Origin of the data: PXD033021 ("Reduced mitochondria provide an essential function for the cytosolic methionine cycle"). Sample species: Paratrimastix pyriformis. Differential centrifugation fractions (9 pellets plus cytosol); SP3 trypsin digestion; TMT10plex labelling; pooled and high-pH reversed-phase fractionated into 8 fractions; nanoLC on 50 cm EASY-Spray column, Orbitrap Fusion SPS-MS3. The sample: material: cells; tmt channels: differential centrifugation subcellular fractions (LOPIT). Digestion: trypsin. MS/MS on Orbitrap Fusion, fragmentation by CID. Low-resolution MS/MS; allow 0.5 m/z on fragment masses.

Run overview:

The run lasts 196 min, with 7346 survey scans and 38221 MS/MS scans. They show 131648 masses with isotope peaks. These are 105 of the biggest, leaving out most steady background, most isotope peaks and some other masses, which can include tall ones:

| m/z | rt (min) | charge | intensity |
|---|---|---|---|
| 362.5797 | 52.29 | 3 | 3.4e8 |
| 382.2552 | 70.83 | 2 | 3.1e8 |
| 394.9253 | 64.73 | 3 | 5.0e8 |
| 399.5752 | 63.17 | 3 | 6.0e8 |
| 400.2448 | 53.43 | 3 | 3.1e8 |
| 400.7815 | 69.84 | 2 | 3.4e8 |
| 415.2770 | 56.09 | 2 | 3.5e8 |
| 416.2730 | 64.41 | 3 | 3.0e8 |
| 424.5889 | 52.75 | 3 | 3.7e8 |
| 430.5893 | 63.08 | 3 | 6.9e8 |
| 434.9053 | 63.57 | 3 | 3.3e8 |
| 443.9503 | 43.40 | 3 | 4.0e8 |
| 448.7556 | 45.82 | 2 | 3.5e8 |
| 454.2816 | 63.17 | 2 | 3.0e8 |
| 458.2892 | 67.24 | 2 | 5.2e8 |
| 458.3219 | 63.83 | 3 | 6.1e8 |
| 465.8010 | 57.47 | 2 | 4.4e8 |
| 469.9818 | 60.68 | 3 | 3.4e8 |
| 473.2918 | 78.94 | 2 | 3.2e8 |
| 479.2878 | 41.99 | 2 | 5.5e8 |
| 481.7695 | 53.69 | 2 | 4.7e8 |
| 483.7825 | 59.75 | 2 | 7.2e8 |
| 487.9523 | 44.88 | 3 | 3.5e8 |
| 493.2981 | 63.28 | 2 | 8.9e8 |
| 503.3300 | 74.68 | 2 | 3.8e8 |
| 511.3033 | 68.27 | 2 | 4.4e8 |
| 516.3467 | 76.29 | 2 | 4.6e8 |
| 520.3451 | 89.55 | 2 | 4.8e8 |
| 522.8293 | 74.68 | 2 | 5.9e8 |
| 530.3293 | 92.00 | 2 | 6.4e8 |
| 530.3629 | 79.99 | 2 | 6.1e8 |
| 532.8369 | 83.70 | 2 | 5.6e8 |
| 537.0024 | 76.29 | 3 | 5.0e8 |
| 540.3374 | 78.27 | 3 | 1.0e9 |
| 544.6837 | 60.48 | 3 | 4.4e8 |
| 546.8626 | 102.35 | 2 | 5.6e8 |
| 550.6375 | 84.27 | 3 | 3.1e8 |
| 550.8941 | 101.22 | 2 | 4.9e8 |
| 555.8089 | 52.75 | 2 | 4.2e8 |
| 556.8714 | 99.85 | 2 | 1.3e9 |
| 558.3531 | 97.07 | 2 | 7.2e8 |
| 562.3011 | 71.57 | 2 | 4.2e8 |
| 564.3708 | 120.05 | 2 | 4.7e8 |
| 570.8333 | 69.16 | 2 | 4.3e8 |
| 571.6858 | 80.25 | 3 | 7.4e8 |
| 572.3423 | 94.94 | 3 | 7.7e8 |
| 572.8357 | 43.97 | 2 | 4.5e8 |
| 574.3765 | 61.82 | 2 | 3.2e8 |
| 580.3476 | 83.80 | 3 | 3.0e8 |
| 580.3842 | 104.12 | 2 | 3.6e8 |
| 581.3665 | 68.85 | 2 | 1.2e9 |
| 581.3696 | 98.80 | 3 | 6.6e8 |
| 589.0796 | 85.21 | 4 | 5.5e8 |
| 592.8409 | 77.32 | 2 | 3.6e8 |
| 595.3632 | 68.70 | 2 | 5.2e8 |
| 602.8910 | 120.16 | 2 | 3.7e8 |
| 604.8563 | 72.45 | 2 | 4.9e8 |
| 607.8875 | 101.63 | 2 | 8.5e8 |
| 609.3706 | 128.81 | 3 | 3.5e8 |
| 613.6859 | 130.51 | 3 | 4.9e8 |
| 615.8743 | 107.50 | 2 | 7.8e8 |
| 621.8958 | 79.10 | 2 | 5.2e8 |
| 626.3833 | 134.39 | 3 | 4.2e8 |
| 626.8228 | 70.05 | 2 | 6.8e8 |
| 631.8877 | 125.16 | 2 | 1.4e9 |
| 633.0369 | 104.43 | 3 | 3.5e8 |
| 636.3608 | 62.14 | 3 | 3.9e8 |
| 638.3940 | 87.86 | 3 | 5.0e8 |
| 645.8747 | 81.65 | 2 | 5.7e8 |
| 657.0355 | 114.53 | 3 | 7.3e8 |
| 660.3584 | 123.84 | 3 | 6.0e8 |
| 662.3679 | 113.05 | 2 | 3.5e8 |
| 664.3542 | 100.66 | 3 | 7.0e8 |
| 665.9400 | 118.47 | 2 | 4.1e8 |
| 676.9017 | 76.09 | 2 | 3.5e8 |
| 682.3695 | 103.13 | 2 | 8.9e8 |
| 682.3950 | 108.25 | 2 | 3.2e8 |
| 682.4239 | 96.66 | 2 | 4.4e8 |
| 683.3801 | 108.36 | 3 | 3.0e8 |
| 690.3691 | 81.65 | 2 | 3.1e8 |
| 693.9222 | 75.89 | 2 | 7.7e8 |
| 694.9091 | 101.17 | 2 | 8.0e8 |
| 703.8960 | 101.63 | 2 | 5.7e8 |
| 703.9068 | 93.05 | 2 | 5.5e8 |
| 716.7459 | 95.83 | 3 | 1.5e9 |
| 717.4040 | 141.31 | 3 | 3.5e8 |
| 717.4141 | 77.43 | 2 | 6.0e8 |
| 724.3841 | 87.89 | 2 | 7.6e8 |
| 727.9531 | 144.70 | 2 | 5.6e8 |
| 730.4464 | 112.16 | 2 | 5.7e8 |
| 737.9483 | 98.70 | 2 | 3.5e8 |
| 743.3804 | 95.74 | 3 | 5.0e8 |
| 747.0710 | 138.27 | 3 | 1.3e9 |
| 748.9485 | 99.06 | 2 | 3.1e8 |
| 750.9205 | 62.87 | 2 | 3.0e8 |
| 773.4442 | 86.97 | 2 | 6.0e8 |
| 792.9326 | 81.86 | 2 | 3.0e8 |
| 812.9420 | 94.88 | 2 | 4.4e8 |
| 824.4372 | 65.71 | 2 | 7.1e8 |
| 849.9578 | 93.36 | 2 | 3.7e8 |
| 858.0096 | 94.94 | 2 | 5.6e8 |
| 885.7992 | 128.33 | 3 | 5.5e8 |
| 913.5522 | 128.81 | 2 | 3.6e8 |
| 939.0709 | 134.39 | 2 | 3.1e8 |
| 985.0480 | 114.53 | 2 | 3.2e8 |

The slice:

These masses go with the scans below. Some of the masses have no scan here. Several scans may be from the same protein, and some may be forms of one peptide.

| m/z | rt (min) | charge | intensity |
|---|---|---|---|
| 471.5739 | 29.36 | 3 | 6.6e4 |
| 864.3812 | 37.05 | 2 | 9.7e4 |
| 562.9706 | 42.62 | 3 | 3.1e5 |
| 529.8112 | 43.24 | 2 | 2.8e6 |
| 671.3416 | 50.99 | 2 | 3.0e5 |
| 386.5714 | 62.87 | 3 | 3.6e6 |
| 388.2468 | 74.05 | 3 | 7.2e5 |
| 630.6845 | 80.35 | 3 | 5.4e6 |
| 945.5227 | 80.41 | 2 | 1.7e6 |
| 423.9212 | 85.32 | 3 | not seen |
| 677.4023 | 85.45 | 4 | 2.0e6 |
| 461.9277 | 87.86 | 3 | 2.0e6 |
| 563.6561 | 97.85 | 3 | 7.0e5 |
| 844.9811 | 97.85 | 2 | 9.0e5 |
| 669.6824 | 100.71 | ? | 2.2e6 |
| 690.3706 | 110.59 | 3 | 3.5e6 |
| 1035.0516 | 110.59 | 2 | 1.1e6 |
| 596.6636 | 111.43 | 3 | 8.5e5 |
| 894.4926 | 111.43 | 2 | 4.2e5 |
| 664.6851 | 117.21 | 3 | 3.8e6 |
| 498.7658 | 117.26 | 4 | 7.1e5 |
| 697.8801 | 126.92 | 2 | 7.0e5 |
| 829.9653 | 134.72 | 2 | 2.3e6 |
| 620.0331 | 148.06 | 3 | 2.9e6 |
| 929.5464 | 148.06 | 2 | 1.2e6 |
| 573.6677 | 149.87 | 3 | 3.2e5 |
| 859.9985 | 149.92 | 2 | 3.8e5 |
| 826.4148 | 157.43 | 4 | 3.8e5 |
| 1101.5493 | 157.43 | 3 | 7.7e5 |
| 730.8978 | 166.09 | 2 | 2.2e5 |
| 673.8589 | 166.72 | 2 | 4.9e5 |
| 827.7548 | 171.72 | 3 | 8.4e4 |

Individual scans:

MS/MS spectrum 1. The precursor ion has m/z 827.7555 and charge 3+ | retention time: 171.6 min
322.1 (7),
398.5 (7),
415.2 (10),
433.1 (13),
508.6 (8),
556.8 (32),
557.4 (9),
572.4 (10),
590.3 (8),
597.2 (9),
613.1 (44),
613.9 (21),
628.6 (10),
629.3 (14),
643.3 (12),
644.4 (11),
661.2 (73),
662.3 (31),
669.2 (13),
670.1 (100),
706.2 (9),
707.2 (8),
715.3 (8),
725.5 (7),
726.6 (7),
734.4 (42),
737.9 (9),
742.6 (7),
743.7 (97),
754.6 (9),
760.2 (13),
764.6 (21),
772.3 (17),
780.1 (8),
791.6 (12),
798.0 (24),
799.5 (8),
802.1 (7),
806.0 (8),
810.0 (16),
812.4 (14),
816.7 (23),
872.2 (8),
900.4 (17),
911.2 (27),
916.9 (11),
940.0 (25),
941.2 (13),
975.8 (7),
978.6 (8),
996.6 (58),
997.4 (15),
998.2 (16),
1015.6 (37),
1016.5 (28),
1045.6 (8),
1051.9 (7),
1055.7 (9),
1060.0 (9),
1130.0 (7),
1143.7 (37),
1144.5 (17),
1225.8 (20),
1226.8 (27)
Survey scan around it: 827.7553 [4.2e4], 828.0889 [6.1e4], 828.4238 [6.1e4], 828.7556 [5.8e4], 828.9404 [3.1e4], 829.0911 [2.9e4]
Proposed peptide: (tmt)-AVGWWADPILFGDYPLEM(ox)R, 90%
Source protein: Beta-glucosidase 4 (PAPYR_3664, A0ABQ8URW1)
Assigned peaks: 322.1 = y2 | 996.6 = y8 | 1143.7 = y9 | 572.4 = y9 2+ | 629.3 = y10 2+ | 734.4 = y12 2+ | 791.6 = y13 2+ | 900.4 = b6 | 1015.6 = b7 | 508.6 = b7 2+ | 1225.8 = b9 | 613.1 = b9 2+ | 670.1 = b10 2+ | 743.7 = b11 2+ | 772.3 = b12 2+ | 978.6 = y8-H2O | 661.2 = b10-H2O 2+ or y5 | 911.2 = b14 2+ or y15-H2O 2+ | 997.4 = y8 isotope | 1016.5 = b7 isotope

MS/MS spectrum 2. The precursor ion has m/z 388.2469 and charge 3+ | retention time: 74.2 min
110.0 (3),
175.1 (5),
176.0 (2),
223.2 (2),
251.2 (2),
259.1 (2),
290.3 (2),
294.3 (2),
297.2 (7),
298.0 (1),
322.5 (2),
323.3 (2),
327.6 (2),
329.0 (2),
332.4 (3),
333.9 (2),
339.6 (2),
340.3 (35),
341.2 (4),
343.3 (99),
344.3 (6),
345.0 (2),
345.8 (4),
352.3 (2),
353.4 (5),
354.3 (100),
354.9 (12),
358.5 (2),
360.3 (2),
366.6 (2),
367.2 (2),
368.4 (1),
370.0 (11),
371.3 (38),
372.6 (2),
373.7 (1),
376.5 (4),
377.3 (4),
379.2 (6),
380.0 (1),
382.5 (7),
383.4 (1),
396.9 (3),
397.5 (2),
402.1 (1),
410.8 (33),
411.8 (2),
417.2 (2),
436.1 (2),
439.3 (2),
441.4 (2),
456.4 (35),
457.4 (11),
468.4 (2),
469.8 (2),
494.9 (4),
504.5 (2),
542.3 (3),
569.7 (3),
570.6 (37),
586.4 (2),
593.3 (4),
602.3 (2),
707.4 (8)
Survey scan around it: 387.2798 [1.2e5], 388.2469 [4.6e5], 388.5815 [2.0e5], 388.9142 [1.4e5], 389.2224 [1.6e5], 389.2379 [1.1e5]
Proposed peptide: (tmt)-LNLHIPAR, 85%; anything else, 15%
Assigned peaks: 175.1 = y1 | 456.4 = y4 | 593.3 = y5 | 297.2 = y5 2+ | 570.6 = b3 | 707.4 = b4 | 494.9 = b7 2+ | 343.3 = y3 or b1 | 410.8 = y7 2+ or b5 2+

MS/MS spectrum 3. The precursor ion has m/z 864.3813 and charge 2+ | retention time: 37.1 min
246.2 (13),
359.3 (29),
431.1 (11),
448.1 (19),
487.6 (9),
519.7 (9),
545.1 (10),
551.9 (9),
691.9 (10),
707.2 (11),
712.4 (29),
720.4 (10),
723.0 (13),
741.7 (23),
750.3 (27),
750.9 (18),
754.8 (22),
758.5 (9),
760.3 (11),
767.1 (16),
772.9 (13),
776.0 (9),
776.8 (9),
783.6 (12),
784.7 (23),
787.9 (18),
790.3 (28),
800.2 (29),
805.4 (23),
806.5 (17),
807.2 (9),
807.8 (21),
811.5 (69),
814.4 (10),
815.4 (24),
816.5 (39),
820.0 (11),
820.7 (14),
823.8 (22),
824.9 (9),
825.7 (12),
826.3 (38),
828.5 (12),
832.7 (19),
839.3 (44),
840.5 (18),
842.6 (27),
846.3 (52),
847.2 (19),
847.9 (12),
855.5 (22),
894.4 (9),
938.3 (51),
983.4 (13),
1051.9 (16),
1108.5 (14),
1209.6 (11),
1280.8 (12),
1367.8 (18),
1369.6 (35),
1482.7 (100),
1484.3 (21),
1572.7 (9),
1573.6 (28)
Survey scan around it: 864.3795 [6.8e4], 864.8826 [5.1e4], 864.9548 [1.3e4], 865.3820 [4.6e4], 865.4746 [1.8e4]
Proposed peptide: (tmt)-EC(cam)TSC(cam)APGSTSDAR, 99%
Source protein: Tyrosine-protein kinase ephrin type A/B receptor-like domain-containing protein (PAPYR_9909, A0ABQ8UAX9)
Assigned peaks: 246.2 = y2 | 448.1 = y4 | 790.3 = y8 | 1108.5 = y11 | 1209.6 = y12 | 1369.6 = y13 | 359.3 = b1 | 938.3 = b6 | 1367.8 = b11 | 1482.7 = b12 | 855.5 = precursor-H2O 2+

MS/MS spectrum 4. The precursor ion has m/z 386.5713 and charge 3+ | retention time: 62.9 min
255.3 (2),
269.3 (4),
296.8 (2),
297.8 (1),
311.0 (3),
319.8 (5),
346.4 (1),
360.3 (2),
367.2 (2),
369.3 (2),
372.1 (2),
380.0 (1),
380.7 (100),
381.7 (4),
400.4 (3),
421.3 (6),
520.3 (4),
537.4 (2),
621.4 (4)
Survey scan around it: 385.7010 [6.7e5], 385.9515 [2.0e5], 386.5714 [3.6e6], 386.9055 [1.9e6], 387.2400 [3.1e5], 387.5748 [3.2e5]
Proposed peptide: (tmt)-GLHTVVFR, 95%
Source protein: Tyrosine-protein kinase ephrin type A/B receptor-like domain-containing protein (PAPYR_9909, A0ABQ8UAX9)
Assigned peaks: 421.3 = y3 | 520.3 = y4 | 621.4 = y5 | 400.4 = b2 | 537.4 = b3 | 269.3 = b3 2+ | 319.8 = b4 2+ | 360.3 = b5-H2O 2+ | 380.7 = precursor-H2O 3+

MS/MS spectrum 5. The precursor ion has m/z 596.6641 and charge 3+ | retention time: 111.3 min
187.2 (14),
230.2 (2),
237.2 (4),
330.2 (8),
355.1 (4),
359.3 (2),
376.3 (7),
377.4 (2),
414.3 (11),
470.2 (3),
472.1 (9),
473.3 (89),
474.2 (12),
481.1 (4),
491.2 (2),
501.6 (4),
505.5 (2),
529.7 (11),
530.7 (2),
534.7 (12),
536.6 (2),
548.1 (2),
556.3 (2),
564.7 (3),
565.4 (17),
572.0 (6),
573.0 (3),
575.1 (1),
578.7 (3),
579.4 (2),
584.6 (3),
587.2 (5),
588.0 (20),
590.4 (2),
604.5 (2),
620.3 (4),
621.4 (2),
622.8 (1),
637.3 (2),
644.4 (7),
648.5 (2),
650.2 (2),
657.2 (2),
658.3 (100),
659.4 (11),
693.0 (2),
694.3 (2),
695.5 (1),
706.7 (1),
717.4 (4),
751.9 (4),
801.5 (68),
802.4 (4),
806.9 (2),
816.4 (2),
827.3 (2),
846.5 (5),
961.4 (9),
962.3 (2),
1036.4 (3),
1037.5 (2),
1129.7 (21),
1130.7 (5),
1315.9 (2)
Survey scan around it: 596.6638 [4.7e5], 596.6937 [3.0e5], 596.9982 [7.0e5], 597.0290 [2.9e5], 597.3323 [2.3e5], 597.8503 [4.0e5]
Proposed peptide: (tmt)-GGM(ox)LLEDPAWPK(tmt), 99%
Source protein: Beta-glucosidase 4 (PAPYR_3664, A0ABQ8URW1)
Assigned peaks: 376.3 = y1 | 473.3 = y2 | 237.2 = y2 2+ | 659.4 = y3 | 330.2 = y3 2+ | 414.3 = y5 2+ | 717.4 = b5 | 846.5 = b6 | 961.4 = b7 | 529.7 = b8 2+ | 1129.7 = b9 | 565.4 = b9 2+ | 658.3 = b10 2+ | 556.3 = b9-H2O 2+ | 472.1 = y6 2+ or b7-H2O 2+ | 377.4 = y1 isotope | 474.2 = y2 isotope | 962.3 = b7 isotope | 1130.7 = b9 isotope

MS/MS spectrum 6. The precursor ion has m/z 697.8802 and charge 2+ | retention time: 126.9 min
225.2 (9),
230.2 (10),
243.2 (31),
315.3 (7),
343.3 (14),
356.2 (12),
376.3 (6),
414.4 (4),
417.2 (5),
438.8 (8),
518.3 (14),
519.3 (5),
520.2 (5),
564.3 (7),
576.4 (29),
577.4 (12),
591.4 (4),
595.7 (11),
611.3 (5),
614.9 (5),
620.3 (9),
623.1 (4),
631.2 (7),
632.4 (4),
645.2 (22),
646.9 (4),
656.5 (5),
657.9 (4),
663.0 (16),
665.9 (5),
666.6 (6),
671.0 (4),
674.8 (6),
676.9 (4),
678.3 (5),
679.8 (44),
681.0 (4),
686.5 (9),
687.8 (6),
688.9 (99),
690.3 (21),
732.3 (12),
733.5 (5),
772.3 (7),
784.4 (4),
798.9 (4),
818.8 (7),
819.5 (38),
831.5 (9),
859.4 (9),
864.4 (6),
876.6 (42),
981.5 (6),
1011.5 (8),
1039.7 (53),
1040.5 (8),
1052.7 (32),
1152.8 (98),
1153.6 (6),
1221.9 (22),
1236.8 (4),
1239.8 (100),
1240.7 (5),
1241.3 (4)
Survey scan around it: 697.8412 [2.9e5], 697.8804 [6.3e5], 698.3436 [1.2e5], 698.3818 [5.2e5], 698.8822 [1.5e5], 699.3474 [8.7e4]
Proposed peptide: (tmt)-IAYLEGYLSH, 99%
Source protein: Beta-glucosidase 4 (PAPYR_3664, A0ABQ8URW1)
Assigned peaks: 243.2 = y2 | 356.2 = y3 | 519.3 = y4 | 576.4 = y5 | 981.5 = y8 | 1052.7 = y9 | 343.3 = b1 | 414.4 = b2 | 577.4 = b3 | 819.5 = b5 | 876.6 = b6 | 1039.7 = b7 | 1152.8 = b8 | 1239.8 = b9 | 225.2 = y2-H2O | 1221.9 = b9-H2O | 315.3 = a1 | 688.9 = precursor-H2O 2+ | 1040.5 = b7 isotope | 1153.6 = b8 isotope | 1240.7 = b9 isotope

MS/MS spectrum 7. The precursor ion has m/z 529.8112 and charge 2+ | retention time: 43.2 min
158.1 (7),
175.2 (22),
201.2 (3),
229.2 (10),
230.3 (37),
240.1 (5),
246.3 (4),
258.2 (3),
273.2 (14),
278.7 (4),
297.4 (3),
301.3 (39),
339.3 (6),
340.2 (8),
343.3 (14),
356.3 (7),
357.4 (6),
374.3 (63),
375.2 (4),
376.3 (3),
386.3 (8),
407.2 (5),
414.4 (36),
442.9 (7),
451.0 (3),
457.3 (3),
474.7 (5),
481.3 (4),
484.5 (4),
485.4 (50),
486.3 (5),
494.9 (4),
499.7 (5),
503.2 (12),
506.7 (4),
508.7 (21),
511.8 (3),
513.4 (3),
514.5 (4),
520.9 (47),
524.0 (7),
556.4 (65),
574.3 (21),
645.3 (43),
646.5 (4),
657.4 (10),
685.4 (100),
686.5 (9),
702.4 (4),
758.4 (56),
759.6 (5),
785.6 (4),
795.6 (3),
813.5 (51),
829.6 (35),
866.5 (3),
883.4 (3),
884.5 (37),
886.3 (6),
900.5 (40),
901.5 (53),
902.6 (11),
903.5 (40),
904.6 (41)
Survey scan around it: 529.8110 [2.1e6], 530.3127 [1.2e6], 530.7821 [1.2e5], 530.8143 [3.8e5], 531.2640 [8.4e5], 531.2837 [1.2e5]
Proposed peptide: (tmt)-ALAAEQAR, 99%
Source protein: Calpain-type cysteine protease ADL1 (PAPYR_1126, A0ABQ8V085)
Assigned peaks: 175.2 = y1 | 374.3 = y3 | 503.2 = y4 | 574.3 = y5 | 645.3 = y6 | 758.4 = y7 | 301.3 = b1 | 414.4 = b2 | 485.4 = b3 | 556.4 = b4 | 685.4 = b5 | 813.5 = b6 | 884.5 = b7 | 158.1 = y1-NH3 | 229.2 = y2-NH3 | 356.3 = y3-H2O | 795.6 = b6-H2O | 866.5 = b7-H2O | 273.2 = a1 | 386.3 = a2 | 457.3 = a3 | 657.4 = a5 | 520.9 = precursor-H2O 2+ | 375.2 = y3 isotope | 646.5 = y6 isotope | 686.5 = b5 isotope | 759.6 = y7 isotope

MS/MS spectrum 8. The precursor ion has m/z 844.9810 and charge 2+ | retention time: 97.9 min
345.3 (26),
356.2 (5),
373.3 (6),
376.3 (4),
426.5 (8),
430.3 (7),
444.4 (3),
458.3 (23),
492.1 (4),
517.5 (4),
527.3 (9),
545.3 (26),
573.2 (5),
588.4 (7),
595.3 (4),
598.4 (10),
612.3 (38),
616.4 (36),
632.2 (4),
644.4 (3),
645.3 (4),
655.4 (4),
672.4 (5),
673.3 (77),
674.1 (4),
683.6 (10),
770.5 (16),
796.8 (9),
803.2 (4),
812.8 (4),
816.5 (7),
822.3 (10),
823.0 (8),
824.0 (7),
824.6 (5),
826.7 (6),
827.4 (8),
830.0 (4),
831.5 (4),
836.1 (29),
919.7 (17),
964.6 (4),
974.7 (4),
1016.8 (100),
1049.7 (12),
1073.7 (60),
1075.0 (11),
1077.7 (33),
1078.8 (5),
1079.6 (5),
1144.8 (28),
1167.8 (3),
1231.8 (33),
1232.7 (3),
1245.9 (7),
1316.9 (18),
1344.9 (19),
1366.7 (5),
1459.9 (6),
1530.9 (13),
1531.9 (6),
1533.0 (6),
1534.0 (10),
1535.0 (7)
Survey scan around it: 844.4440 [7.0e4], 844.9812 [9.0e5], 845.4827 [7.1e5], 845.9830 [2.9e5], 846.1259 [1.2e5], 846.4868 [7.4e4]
Proposed peptide: (tmt)-DLSAGPPPLPAAPTR, 99%
Source protein: Uncharacterized protein (PAPYR_5932, A0ABQ8UHV0)
Assigned peaks: 373.3 = y3 | 444.4 = y4 | 612.3 = y6 | 822.3 = y8 | 919.7 = y9 | 1016.8 = y10 | 1073.7 = y11 | 1144.8 = y12 | 1231.8 = y13 | 1344.9 = y14 | 345.3 = b1 | 458.3 = b2 | 545.3 = b3 | 616.4 = b4 | 673.3 = b5 | 770.5 = b6 | 964.6 = b8 | 1077.7 = b9 | 1245.9 = b11 | 1316.9 = b12 | 356.2 = y3-NH3 | 595.3 = y6-NH3 | 527.3 = b3-H2O | 598.4 = b4-H2O | 655.4 = b5-H2O | 430.3 = a2 | 517.5 = a3 | 588.4 = a4 | 645.3 = a5 | 1049.7 = a9 | 836.1 = precursor-H2O 2+ | 1078.8 = b9 isotope | 1232.7 = y13 isotope

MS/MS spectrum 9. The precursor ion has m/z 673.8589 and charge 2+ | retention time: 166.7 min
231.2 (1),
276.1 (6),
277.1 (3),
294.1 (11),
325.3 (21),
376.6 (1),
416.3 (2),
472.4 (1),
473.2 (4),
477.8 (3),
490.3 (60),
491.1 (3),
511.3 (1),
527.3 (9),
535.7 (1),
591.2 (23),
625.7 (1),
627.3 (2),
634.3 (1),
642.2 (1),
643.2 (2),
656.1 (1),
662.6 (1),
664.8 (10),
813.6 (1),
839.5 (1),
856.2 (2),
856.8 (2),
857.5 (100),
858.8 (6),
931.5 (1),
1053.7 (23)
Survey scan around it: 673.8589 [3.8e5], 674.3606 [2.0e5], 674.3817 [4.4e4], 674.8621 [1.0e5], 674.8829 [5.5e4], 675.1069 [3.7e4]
Proposed peptide: (tmt)-WGPTWPVQF, 99%
Source protein: Tyrosine-protein kinase ephrin type A/B receptor-like domain-containing protein (PAPYR_9909, A0ABQ8UAX9)
Assigned peaks: 294.1 = y2 | 490.3 = y4 | 416.3 = b1 | 857.5 = b5 | 1053.7 = b7 | 276.1 = y2-H2O | 664.8 = precursor-H2O 2+ | 491.1 = y4 isotope

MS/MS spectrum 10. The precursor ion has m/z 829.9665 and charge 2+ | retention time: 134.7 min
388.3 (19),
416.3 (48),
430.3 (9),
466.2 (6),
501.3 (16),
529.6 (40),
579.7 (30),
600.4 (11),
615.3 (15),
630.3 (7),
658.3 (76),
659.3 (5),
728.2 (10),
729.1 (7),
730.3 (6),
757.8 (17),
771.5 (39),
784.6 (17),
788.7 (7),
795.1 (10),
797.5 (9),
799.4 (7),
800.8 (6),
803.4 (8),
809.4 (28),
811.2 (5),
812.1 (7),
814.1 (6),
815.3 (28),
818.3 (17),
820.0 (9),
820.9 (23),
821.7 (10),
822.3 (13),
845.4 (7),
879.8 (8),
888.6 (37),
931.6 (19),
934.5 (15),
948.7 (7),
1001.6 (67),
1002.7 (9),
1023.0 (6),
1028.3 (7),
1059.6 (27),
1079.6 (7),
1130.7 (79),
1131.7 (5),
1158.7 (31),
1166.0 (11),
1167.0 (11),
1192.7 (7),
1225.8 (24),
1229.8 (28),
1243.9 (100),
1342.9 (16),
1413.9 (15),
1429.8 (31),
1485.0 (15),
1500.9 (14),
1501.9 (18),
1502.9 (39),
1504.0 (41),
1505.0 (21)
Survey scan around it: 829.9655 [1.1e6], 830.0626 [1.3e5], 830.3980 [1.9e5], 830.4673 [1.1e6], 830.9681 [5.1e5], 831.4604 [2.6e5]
Proposed peptide: (tmt)-WLELC(cam)QVALAAR, 99%
Source protein: Uncharacterized protein (PAPYR_367, A0ABQ8UX08)
Assigned peaks: 430.3 = y4 | 501.3 = y5 | 600.4 = y6 | 888.6 = y8 | 1001.6 = y9 | 1130.7 = y10 | 1243.9 = y11 | 416.3 = b1 | 529.6 = b2 | 658.3 = b3 | 771.5 = b4 | 931.6 = b5 | 1059.6 = b6 | 1158.7 = b7 | 1229.8 = b8 | 1342.9 = b9 | 1413.9 = b10 | 1485.0 = b11 | 1225.8 = y11-H2O | 388.3 = a1 | 820.9 = precursor-H2O 2+ | 659.3 = b3 isotope | 1002.7 = y9 isotope | 1131.7 = y10 isotope

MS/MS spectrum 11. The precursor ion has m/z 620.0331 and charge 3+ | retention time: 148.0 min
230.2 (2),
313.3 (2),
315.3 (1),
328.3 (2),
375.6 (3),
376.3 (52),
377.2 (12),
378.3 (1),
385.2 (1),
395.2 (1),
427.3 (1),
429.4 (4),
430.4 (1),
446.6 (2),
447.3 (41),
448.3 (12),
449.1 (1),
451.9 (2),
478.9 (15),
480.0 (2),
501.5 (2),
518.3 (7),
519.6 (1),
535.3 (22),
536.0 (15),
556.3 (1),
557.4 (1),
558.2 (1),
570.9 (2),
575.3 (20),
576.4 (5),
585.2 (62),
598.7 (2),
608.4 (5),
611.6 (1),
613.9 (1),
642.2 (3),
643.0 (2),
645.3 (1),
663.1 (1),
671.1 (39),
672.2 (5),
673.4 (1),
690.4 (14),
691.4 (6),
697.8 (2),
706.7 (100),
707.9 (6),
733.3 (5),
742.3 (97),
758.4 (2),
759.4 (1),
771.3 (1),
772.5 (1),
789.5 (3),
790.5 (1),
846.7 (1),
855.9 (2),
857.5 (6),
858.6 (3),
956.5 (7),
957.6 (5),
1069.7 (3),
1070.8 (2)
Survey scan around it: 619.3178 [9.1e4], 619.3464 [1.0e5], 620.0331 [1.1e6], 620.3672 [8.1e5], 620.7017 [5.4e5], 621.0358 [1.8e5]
Proposed peptide: (tmt)-GWDGLVVLVDGAAK(tmt), 99%
Source protein: Tyrosine-protein kinase ephrin type A/B receptor-like domain-containing protein (PAPYR_9909, A0ABQ8UAX9)
Assigned peaks: 376.3 = y1 | 447.3 = y2 | 518.3 = y3 | 575.3 = y4 | 690.4 = y5 | 789.5 = y6 | 501.5 = y8 2+ | 758.4 = b5 | 857.5 = b6 | 956.5 = b7 | 478.9 = b7 2+ | 1069.7 = b8 | 535.3 = b8 2+ | 585.2 = b9 2+ | 671.1 = b11 2+ | 706.7 = b12 2+ | 742.3 = b13 2+ | 377.2 = y1 isotope | 448.3 = y2 isotope | 576.4 = y4 isotope | 691.4 = y5 isotope | 759.4 = b5 isotope | 790.5 = y6 isotope | 858.6 = b6 isotope | 957.6 = b7 isotope | 1070.8 = b8 isotope

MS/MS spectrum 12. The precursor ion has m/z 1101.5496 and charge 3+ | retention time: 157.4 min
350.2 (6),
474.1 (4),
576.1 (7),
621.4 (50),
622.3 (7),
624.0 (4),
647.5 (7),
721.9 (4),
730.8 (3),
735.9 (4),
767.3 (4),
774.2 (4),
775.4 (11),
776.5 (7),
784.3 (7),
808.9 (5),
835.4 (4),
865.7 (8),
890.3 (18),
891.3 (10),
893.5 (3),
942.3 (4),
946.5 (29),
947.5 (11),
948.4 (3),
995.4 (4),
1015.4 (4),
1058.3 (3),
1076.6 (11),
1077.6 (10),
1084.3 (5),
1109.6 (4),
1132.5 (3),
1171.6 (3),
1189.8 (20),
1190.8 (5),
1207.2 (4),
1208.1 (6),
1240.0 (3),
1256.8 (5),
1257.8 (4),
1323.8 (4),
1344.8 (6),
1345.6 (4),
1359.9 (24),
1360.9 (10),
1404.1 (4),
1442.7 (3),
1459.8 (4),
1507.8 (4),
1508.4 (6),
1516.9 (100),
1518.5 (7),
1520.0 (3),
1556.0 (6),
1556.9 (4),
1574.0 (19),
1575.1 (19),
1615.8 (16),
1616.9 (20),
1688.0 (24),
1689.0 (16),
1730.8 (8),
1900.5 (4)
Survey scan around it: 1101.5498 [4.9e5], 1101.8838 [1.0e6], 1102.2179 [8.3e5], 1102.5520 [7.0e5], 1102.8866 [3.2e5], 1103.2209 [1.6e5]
Proposed peptide: (tmt)-FQAAQN(deam)GEIGITINPDFFYPLDPHDPR, 90%; (tmt)-FQAAQ(deam)NGEIGITINPDFFYPLDPHDPR, 5%
The fragments leave the site open.
Source protein: Beta-glucosidase 4 (PAPYR_3664, A0ABQ8URW1)
Assigned peaks, assuming the first: 621.4 = y5 | 946.5 = y8 | 1109.6 = y9 | 1256.8 = y10 | 1615.8 = y13 | 865.7 = y14 2+ | 1207.2 = y21 2+ | 647.5 = b4 | 775.4 = b5 | 890.3 = b6 | 1076.6 = b8 | 1189.8 = b9 | 1359.9 = b11 | 1574.0 = b13 | 1688.0 = b14 | 1171.6 = b9-H2O | 622.3 = y5 isotope | 891.3 = b6 isotope | 1190.8 = b9 isotope | 1257.8 = y10 isotope | 1360.9 = b11 isotope | 1575.1 = b13 isotope | 1616.9 = y13 isotope | 1689.0 = b14 isotope

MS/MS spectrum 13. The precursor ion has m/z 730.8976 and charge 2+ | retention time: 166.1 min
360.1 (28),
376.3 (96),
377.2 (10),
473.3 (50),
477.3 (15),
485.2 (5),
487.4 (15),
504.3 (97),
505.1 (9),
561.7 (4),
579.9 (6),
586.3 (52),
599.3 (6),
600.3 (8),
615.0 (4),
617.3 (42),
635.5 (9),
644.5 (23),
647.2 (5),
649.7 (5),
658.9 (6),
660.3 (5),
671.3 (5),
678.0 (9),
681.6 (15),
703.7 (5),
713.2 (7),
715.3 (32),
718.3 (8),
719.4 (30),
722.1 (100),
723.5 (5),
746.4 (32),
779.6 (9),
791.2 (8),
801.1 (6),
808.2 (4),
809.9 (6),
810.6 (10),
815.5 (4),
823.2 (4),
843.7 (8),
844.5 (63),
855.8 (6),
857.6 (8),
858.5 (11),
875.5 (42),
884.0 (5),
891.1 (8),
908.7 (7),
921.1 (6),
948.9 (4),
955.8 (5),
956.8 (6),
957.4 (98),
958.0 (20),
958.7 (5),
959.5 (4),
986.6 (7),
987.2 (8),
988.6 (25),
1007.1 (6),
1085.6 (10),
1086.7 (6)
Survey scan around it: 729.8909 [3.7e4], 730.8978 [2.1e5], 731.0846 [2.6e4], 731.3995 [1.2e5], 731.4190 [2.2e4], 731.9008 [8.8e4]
Proposed peptide: (ac)-MEGLLEELQK(tmt), 99%
Source protein: Uncharacterized protein (PAPYR_6262, A0ABQ8UFT9)
Assigned peaks: 376.3 = y1 | 504.3 = y2 | 617.3 = y3 | 746.4 = y4 | 875.5 = y5 | 988.6 = y6 | 579.9 = y8 2+ | 644.5 = y9 2+ | 360.1 = b3 | 473.3 = b4 | 586.3 = b5 | 715.3 = b6 | 844.5 = b7 | 957.4 = b8 | 1085.6 = b9 | 487.4 = y2-NH3 | 857.6 = y5-H2O | 858.5 = y5-NH3 | 635.5 = y9-H2O 2+ | 722.1 = precursor-H2O 2+ | 377.2 = y1 isotope | 505.1 = y2 isotope | 1086.7 = b9 isotope

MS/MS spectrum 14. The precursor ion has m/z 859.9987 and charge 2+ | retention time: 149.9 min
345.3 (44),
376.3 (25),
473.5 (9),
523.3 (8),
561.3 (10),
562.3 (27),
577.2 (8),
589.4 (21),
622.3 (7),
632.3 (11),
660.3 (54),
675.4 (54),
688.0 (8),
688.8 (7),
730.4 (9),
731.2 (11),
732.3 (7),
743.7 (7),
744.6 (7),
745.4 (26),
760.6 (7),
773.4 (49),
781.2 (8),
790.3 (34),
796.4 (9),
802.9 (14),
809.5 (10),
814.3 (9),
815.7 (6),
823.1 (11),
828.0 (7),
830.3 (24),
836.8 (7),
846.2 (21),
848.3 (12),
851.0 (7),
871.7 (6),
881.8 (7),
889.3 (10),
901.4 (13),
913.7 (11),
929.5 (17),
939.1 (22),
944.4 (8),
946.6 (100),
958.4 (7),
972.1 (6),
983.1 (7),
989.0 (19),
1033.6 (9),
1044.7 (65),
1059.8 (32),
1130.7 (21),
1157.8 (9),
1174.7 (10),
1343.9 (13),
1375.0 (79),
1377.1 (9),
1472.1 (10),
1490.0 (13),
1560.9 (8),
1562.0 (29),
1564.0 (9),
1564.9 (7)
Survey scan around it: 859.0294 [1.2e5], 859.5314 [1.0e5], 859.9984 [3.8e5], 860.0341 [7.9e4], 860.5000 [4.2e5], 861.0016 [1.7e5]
Proposed peptide: (tmt)-DPFAIGVDIWK(tmt), 99%
Source protein: Calpain-type cysteine protease ADL1 (PAPYR_1126, A0ABQ8V085)
Assigned peaks: 376.3 = y1 | 562.3 = y2 | 675.4 = y3 | 790.3 = y4 | 889.3 = y5 | 946.6 = y6 | 1059.8 = y7 | 1130.7 = y8 | 1375.0 = y10 | 688.0 = y10 2+ | 345.3 = b1 | 589.4 = b3 | 660.3 = b4 | 773.4 = b5 | 830.3 = b6 | 929.5 = b7 | 1044.7 = b8 | 1157.8 = b9 | 1343.9 = b10 | 561.3 = a3 | 632.3 = a4 | 851.0 = precursor-H2O 2+

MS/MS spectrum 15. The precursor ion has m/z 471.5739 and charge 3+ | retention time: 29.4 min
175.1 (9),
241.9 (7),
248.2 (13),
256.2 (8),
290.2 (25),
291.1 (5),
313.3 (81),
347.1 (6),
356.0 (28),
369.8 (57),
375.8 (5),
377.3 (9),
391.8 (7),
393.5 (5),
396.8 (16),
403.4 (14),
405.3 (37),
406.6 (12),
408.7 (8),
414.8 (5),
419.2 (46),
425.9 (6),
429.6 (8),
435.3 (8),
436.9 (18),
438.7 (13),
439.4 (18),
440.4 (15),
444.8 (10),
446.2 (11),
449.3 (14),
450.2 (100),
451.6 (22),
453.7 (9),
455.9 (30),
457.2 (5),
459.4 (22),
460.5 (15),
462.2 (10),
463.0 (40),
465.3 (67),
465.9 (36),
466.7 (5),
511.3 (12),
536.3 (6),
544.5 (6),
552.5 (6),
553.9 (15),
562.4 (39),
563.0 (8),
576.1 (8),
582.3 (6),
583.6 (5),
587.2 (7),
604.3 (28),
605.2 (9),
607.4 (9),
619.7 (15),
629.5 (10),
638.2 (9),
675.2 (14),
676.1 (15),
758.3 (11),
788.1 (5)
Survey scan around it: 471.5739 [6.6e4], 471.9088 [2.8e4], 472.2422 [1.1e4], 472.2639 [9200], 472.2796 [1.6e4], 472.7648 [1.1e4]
Proposed peptide: (tmt)-GSHNLAQADDR, 98%
Source protein: Beta-glucosidase 4 (PAPYR_3664, A0ABQ8URW1)
Assigned peaks: 175.1 = y1 | 290.2 = y2 | 604.3 = y5 | 675.2 = y6 | 511.3 = b3 | 256.2 = b3 2+ | 313.3 = b4 2+ | 369.8 = b5 2+ | 562.4 = b9 2+ | 619.7 = b10 2+ | 607.4 = b4-H2O | 405.3 = y3 or b6 2+ | 465.9 = precursor-H2O 3+ | 605.2 = y5 isotope

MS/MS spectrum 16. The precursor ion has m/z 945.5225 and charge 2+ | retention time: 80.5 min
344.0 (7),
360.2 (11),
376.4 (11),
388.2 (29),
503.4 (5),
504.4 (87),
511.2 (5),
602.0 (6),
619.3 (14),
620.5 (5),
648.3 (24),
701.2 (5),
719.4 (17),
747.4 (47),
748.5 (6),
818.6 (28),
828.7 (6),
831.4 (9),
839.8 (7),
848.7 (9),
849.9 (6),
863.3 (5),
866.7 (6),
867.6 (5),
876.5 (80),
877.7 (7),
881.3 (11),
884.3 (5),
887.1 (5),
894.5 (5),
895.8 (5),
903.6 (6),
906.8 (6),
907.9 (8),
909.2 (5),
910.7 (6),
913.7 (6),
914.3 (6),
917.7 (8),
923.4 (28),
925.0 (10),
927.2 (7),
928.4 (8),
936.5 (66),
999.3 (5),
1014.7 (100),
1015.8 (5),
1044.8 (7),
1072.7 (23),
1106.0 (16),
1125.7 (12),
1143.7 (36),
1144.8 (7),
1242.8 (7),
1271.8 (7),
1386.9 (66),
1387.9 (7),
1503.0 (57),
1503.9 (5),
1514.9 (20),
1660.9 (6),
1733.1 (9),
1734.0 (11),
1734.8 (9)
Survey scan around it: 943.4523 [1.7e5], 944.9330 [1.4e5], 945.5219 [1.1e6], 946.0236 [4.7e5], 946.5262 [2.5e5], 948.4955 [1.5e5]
Proposed peptide: (tmt)-GTPYVEPVAQDGAK(tmt), 99%
Source protein: Uncharacterized protein (PAPYR_367, A0ABQ8UX08)
Assigned peaks: 376.4 = y1 | 504.4 = y3 | 619.3 = y4 | 818.6 = y6 | 917.7 = y7 | 1014.7 = y8 | 1143.7 = y9 | 1242.8 = y10 | 1503.0 = y12 | 388.2 = b2 | 648.3 = b4 | 876.5 = b6 | 1072.7 = b8 | 1271.8 = b10 | 1386.9 = b11 | 1514.9 = b13 | 360.2 = a2 | 719.4 = a5 | 848.7 = a6 | 1044.8 = a8 | 747.4 = y5 or b5 | 1125.7 = b9-H2O or y9-H2O | 936.5 = precursor-H2O 2+ | 1015.8 = y8 isotope | 1144.8 = y9 isotope | 1503.9 = y12 isotope

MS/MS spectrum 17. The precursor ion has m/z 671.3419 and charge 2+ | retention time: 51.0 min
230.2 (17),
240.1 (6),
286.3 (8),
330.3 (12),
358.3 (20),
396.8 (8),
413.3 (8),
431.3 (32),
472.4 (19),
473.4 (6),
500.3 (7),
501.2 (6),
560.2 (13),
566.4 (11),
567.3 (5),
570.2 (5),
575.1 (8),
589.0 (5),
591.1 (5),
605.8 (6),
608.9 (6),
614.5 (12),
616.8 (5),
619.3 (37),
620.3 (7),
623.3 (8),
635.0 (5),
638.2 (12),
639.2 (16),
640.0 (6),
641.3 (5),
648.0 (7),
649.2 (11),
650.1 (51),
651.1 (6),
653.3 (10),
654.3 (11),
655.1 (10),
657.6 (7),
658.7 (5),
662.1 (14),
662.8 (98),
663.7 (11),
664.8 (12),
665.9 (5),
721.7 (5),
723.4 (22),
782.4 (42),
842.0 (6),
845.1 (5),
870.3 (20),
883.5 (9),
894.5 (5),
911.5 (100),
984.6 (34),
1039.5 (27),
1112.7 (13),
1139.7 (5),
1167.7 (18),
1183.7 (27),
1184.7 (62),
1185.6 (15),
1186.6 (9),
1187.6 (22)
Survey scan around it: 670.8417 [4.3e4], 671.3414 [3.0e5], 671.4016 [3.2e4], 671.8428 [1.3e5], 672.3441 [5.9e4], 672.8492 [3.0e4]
Proposed peptide: (tmt)-QNFYEQQR, 99%
Source protein: Uncharacterized protein (PAPYR_3081, A0ABQ8UNS4)
Assigned peaks: 431.3 = y3 | 560.2 = y4 | 723.4 = y5 | 870.3 = y6 | 984.6 = y7 | 358.3 = b1 | 472.4 = b2 | 619.3 = b3 | 782.4 = b4 | 911.5 = b5 | 1039.5 = b6 | 1167.7 = b7 | 413.3 = y3-H2O | 894.5 = b5-NH3 | 330.3 = a1 | 883.5 = a5 | 1139.7 = a7 | 662.8 = precursor-H2O 2+ | 473.4 = b2 isotope | 620.3 = b3 isotope

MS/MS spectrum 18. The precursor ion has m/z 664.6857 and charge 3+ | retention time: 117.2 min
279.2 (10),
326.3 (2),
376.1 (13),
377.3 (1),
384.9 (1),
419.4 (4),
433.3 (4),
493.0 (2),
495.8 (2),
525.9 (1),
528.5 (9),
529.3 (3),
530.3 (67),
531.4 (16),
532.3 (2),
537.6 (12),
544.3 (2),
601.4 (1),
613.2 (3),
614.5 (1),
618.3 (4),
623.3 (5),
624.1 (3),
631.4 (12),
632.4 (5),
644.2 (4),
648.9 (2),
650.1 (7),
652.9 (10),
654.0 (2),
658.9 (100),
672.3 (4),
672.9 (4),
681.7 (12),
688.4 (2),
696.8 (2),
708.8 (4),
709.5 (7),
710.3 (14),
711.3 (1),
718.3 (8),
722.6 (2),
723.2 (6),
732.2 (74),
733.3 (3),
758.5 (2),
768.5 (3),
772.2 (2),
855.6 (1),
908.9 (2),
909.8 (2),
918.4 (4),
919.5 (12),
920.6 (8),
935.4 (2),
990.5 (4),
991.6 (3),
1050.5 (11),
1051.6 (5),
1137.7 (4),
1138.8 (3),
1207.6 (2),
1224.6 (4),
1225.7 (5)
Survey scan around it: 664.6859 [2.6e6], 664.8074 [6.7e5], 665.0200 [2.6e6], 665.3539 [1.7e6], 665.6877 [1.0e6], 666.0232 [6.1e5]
Proposed peptide: (tmt)-GMSIWDAFSHTPGK(tmt), 99%
Source protein: Beta-glucosidase 4 (PAPYR_3664, A0ABQ8URW1)
Assigned peaks: 433.3 = y2 | 530.3 = y3 | 631.4 = y4 | 768.5 = y5 | 855.6 = y6 | 537.6 = y8 2+ | 618.3 = b4 | 919.5 = b6 | 990.5 = b7 | 495.8 = b7 2+ | 1137.7 = b8 | 1224.6 = b9 | 681.7 = b10 2+ | 732.2 = b11 2+ | 528.5 = y8-H2O 2+ | 658.9 = precursor-H2O 3+ | 531.4 = y3 isotope | 632.4 = y4 isotope | 920.6 = b6 isotope | 1138.8 = b8 isotope

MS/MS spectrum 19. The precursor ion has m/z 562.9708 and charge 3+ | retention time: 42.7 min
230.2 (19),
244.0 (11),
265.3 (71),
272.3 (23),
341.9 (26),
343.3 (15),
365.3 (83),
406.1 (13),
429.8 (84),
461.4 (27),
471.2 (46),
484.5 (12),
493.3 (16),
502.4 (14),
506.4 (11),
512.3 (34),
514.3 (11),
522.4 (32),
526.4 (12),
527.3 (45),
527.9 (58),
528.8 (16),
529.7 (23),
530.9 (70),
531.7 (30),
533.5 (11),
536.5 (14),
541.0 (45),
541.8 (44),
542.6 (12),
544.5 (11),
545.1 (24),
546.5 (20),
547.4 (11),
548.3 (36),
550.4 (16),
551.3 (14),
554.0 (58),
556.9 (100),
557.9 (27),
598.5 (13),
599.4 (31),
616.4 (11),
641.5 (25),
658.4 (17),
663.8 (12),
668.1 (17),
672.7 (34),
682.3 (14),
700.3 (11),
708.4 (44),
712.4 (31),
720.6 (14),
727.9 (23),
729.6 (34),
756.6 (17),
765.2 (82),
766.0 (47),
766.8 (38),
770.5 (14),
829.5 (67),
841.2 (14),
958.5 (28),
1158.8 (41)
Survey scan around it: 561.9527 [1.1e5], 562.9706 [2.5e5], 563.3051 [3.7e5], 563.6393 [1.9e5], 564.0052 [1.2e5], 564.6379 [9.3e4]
Proposed peptide: (tmt)-IQQTEEAETRPR, 99%
Source protein: Uncharacterized protein (PAPYR_6262, A0ABQ8UFT9)
Assigned peaks: 272.3 = y2 | 265.3 = y4 2+ | 658.4 = y5 | 729.6 = y6 | 365.3 = y6 2+ | 244.0 = y6 3+ | 429.8 = y7 2+ | 545.1 = y9 2+ | 672.7 = y11 2+ | 343.3 = b1 | 599.4 = b3 | 829.5 = b5 | 958.5 = b6 | 1158.8 = b8 | 708.4 = b10 2+ | 641.5 = y5-NH3 | 506.4 = b7-H2O 2+ | 471.2 = b2 or b6-H2O 2+

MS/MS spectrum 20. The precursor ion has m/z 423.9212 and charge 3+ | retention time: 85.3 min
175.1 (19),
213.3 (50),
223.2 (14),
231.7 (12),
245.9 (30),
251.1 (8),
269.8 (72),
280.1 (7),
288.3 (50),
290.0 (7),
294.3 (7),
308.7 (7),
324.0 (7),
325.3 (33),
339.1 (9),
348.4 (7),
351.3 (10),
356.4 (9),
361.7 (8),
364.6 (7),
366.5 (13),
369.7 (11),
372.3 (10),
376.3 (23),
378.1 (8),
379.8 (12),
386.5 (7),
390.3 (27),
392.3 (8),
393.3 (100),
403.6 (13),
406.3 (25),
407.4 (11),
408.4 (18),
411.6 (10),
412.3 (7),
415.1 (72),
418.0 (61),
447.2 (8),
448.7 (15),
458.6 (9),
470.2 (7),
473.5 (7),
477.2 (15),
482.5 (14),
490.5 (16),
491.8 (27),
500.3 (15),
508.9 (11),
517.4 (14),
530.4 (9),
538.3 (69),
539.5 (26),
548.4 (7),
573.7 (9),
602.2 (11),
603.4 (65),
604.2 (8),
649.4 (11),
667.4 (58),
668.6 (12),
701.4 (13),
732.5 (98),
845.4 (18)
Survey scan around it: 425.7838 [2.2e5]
Proposed peptide: (tmt)-YPLELHIR, 99%
Source protein: Uncharacterized protein (PAPYR_5932, A0ABQ8UHV0)
Assigned peaks: 175.1 = y1 | 288.3 = y2 | 213.3 = y3 2+ | 538.3 = y4 | 269.8 = y4 2+ | 667.4 = y5 | 393.3 = b1 | 603.4 = b3 | 732.5 = b4 | 845.4 = b5 | 491.8 = b6 2+ | 548.4 = b7 2+ | 418.0 = precursor-H2O 3+ | 539.5 = y4 isotope | 604.2 = b3 isotope

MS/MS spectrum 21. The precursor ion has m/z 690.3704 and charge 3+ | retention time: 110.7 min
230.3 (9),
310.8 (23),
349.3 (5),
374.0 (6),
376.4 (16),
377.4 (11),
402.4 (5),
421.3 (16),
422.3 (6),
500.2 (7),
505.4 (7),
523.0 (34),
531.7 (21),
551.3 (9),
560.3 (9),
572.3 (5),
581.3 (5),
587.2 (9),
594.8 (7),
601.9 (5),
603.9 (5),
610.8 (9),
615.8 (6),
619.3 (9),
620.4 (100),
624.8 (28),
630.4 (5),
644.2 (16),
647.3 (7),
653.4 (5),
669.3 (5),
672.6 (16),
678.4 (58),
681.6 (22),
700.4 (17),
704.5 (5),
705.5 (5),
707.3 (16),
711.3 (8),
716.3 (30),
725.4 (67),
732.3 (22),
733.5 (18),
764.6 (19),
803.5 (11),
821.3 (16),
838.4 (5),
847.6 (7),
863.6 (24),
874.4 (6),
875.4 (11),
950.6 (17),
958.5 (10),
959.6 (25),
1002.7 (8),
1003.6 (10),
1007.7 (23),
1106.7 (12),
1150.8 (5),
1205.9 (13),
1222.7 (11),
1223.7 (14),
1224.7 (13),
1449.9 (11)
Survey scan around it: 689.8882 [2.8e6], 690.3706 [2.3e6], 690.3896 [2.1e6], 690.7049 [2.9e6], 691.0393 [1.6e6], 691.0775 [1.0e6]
Proposed peptide: (tmt)-VELEYSGPGSGGSPFK(tmt), 99%
Source protein: Uncharacterized protein (PAPYR_9049, A0ABQ8UC21)
Assigned peaks: 376.4 = y1 | 620.4 = y3 | 310.8 = y3 2+ | 707.3 = y4 | 764.6 = y5 | 821.3 = y6 | 531.7 = y9 2+ | 560.3 = y10 2+ | 603.9 = y11 2+ | 700.4 = b4 | 863.6 = b5 | 950.6 = b6 | 1007.7 = b7 | 581.3 = b9 2+ | 624.8 = b10 2+ | 653.4 = b11 2+ | 1449.9 = b13 | 725.4 = b13 2+ | 847.6 = b15 2+ | 505.4 = y2-H2O | 803.5 = y6-H2O | 594.8 = y11-H2O 2+ | 572.3 = b9-H2O 2+ | 615.8 = b10-H2O 2+ | 716.3 = b13-H2O 2+ | 838.4 = b15-H2O 2+

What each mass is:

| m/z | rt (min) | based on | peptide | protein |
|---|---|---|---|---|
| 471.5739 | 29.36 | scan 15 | (tmt)-GSHNLAQADDR | Beta-glucosidase 4 (A0ABQ8URW1) |
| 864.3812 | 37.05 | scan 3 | (tmt)-EC(cam)TSC(cam)APGSTSDAR | Tyrosine-protein kinase ephrin type A/B receptor-like domain-containing protein (A0ABQ8UAX9) |
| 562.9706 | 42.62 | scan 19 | (tmt)-IQQTEEAETRPR | Uncharacterized protein (A0ABQ8UFT9) |
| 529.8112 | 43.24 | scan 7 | (tmt)-ALAAEQAR | Calpain-type cysteine protease ADL1 (A0ABQ8V085) |
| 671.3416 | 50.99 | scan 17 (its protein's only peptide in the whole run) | (tmt)-QNFYEQQR | Uncharacterized protein (A0ABQ8UNS4) (rests on one peptide) |
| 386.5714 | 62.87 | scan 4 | (tmt)-GLHTVVFR | Tyrosine-protein kinase ephrin type A/B receptor-like domain-containing protein (A0ABQ8UAX9) |
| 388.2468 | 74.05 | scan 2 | (tmt)-LNLHIPAR | - |
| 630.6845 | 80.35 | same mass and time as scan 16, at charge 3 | (tmt)-GTPYVEPVAQDGAK(tmt) | Uncharacterized protein (A0ABQ8UX08) |
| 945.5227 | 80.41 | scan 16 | (tmt)-GTPYVEPVAQDGAK(tmt) | Uncharacterized protein (A0ABQ8UX08) |
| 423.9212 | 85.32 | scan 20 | (tmt)-YPLELHIR | Uncharacterized protein (A0ABQ8UHV0) |
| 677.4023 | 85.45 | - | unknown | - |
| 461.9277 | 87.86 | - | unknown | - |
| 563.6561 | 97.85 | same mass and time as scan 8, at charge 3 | (tmt)-DLSAGPPPLPAAPTR | Uncharacterized protein (A0ABQ8UHV0) |
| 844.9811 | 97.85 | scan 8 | (tmt)-DLSAGPPPLPAAPTR | Uncharacterized protein (A0ABQ8UHV0) |
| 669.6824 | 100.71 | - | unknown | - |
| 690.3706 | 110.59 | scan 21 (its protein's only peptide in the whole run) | (tmt)-VELEYSGPGSGGSPFK(tmt) | Uncharacterized protein (A0ABQ8UC21) (rests on one peptide) |
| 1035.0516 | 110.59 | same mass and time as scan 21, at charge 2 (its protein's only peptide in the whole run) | (tmt)-VELEYSGPGSGGSPFK(tmt) | Uncharacterized protein (A0ABQ8UC21) (rests on one peptide) |
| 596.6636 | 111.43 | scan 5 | (tmt)-GGM(ox)LLEDPAWPK(tmt) | Beta-glucosidase 4 (A0ABQ8URW1) |
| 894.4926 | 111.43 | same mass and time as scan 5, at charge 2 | (tmt)-GGM(ox)LLEDPAWPK(tmt) | Beta-glucosidase 4 (A0ABQ8URW1) |
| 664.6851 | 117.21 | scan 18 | (tmt)-GMSIWDAFSHTPGK(tmt) | Beta-glucosidase 4 (A0ABQ8URW1) |
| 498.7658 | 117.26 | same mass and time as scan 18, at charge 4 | (tmt)-GMSIWDAFSHTPGK(tmt) | Beta-glucosidase 4 (A0ABQ8URW1) |
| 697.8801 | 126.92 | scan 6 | (tmt)-IAYLEGYLSH | Beta-glucosidase 4 (A0ABQ8URW1) |
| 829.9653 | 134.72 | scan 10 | (tmt)-WLELC(cam)QVALAAR | Uncharacterized protein (A0ABQ8UX08) |
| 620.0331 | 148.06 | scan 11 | (tmt)-GWDGLVVLVDGAAK(tmt) | Tyrosine-protein kinase ephrin type A/B receptor-like domain-containing protein (A0ABQ8UAX9) |
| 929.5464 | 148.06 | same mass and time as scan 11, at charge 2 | (tmt)-GWDGLVVLVDGAAK(tmt) | Tyrosine-protein kinase ephrin type A/B receptor-like domain-containing protein (A0ABQ8UAX9) |
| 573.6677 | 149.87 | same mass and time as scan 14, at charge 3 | (tmt)-DPFAIGVDIWK(tmt) | Calpain-type cysteine protease ADL1 (A0ABQ8V085) |
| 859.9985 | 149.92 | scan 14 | (tmt)-DPFAIGVDIWK(tmt) | Calpain-type cysteine protease ADL1 (A0ABQ8V085) |
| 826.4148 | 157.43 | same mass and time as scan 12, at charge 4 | (tmt)-FQAAQN(deam)GEIGITINPDFFYPLDPHDPR (site uncertain) | Beta-glucosidase 4 (A0ABQ8URW1) |
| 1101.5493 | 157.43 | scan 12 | (tmt)-FQAAQN(deam)GEIGITINPDFFYPLDPHDPR (site uncertain) | Beta-glucosidase 4 (A0ABQ8URW1) |
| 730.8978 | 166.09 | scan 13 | (ac)-MEGLLEELQK(tmt) | Uncharacterized protein (A0ABQ8UFT9) |
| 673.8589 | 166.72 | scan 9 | (tmt)-WGPTWPVQF | Tyrosine-protein kinase ephrin type A/B receptor-like domain-containing protein (A0ABQ8UAX9) |
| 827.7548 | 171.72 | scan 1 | (tmt)-AVGWWADPILFGDYPLEM(ox)R | Beta-glucosidase 4 (A0ABQ8URW1) |

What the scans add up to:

- Scans 1, 5, 6, 12, 15 and 18: 6 peptides of Beta-glucosidase 4 (PAPYR_3664, A0ABQ8URW1). These scans cover residues 39-52, 196-206, 235-261, 273-291, 343-354 and 410-419 of its 482 residues.
- Scans 3, 4, 9 and 11: 4 peptides of Tyrosine-protein kinase ephrin type A/B receptor-like domain-containing protein (PAPYR_9909, A0ABQ8UAX9). These scans cover residues 190-198, 260-273, 293-300 and 330-343 of its 530 residues.
- Scans 7 and 14: 2 peptides of Calpain-type cysteine protease ADL1 (PAPYR_1126, A0ABQ8V085). These scans cover residues 1571-1578 and 2039-2049 of its 2123 residues.
- Scans 8 and 20: 2 peptides of Uncharacterized protein (PAPYR_5932, A0ABQ8UHV0). These scans cover residues 59-66 and 750-764 of its 781 residues.
- Scans 10 and 16: 2 peptides of Uncharacterized protein (PAPYR_367, A0ABQ8UX08). These scans cover residues 30-55 of its 111 residues.
- Scans 13 and 19: 2 peptides of Uncharacterized protein (PAPYR_6262, A0ABQ8UFT9). These scans cover residues 1-10 and 19-30 of its 335 residues.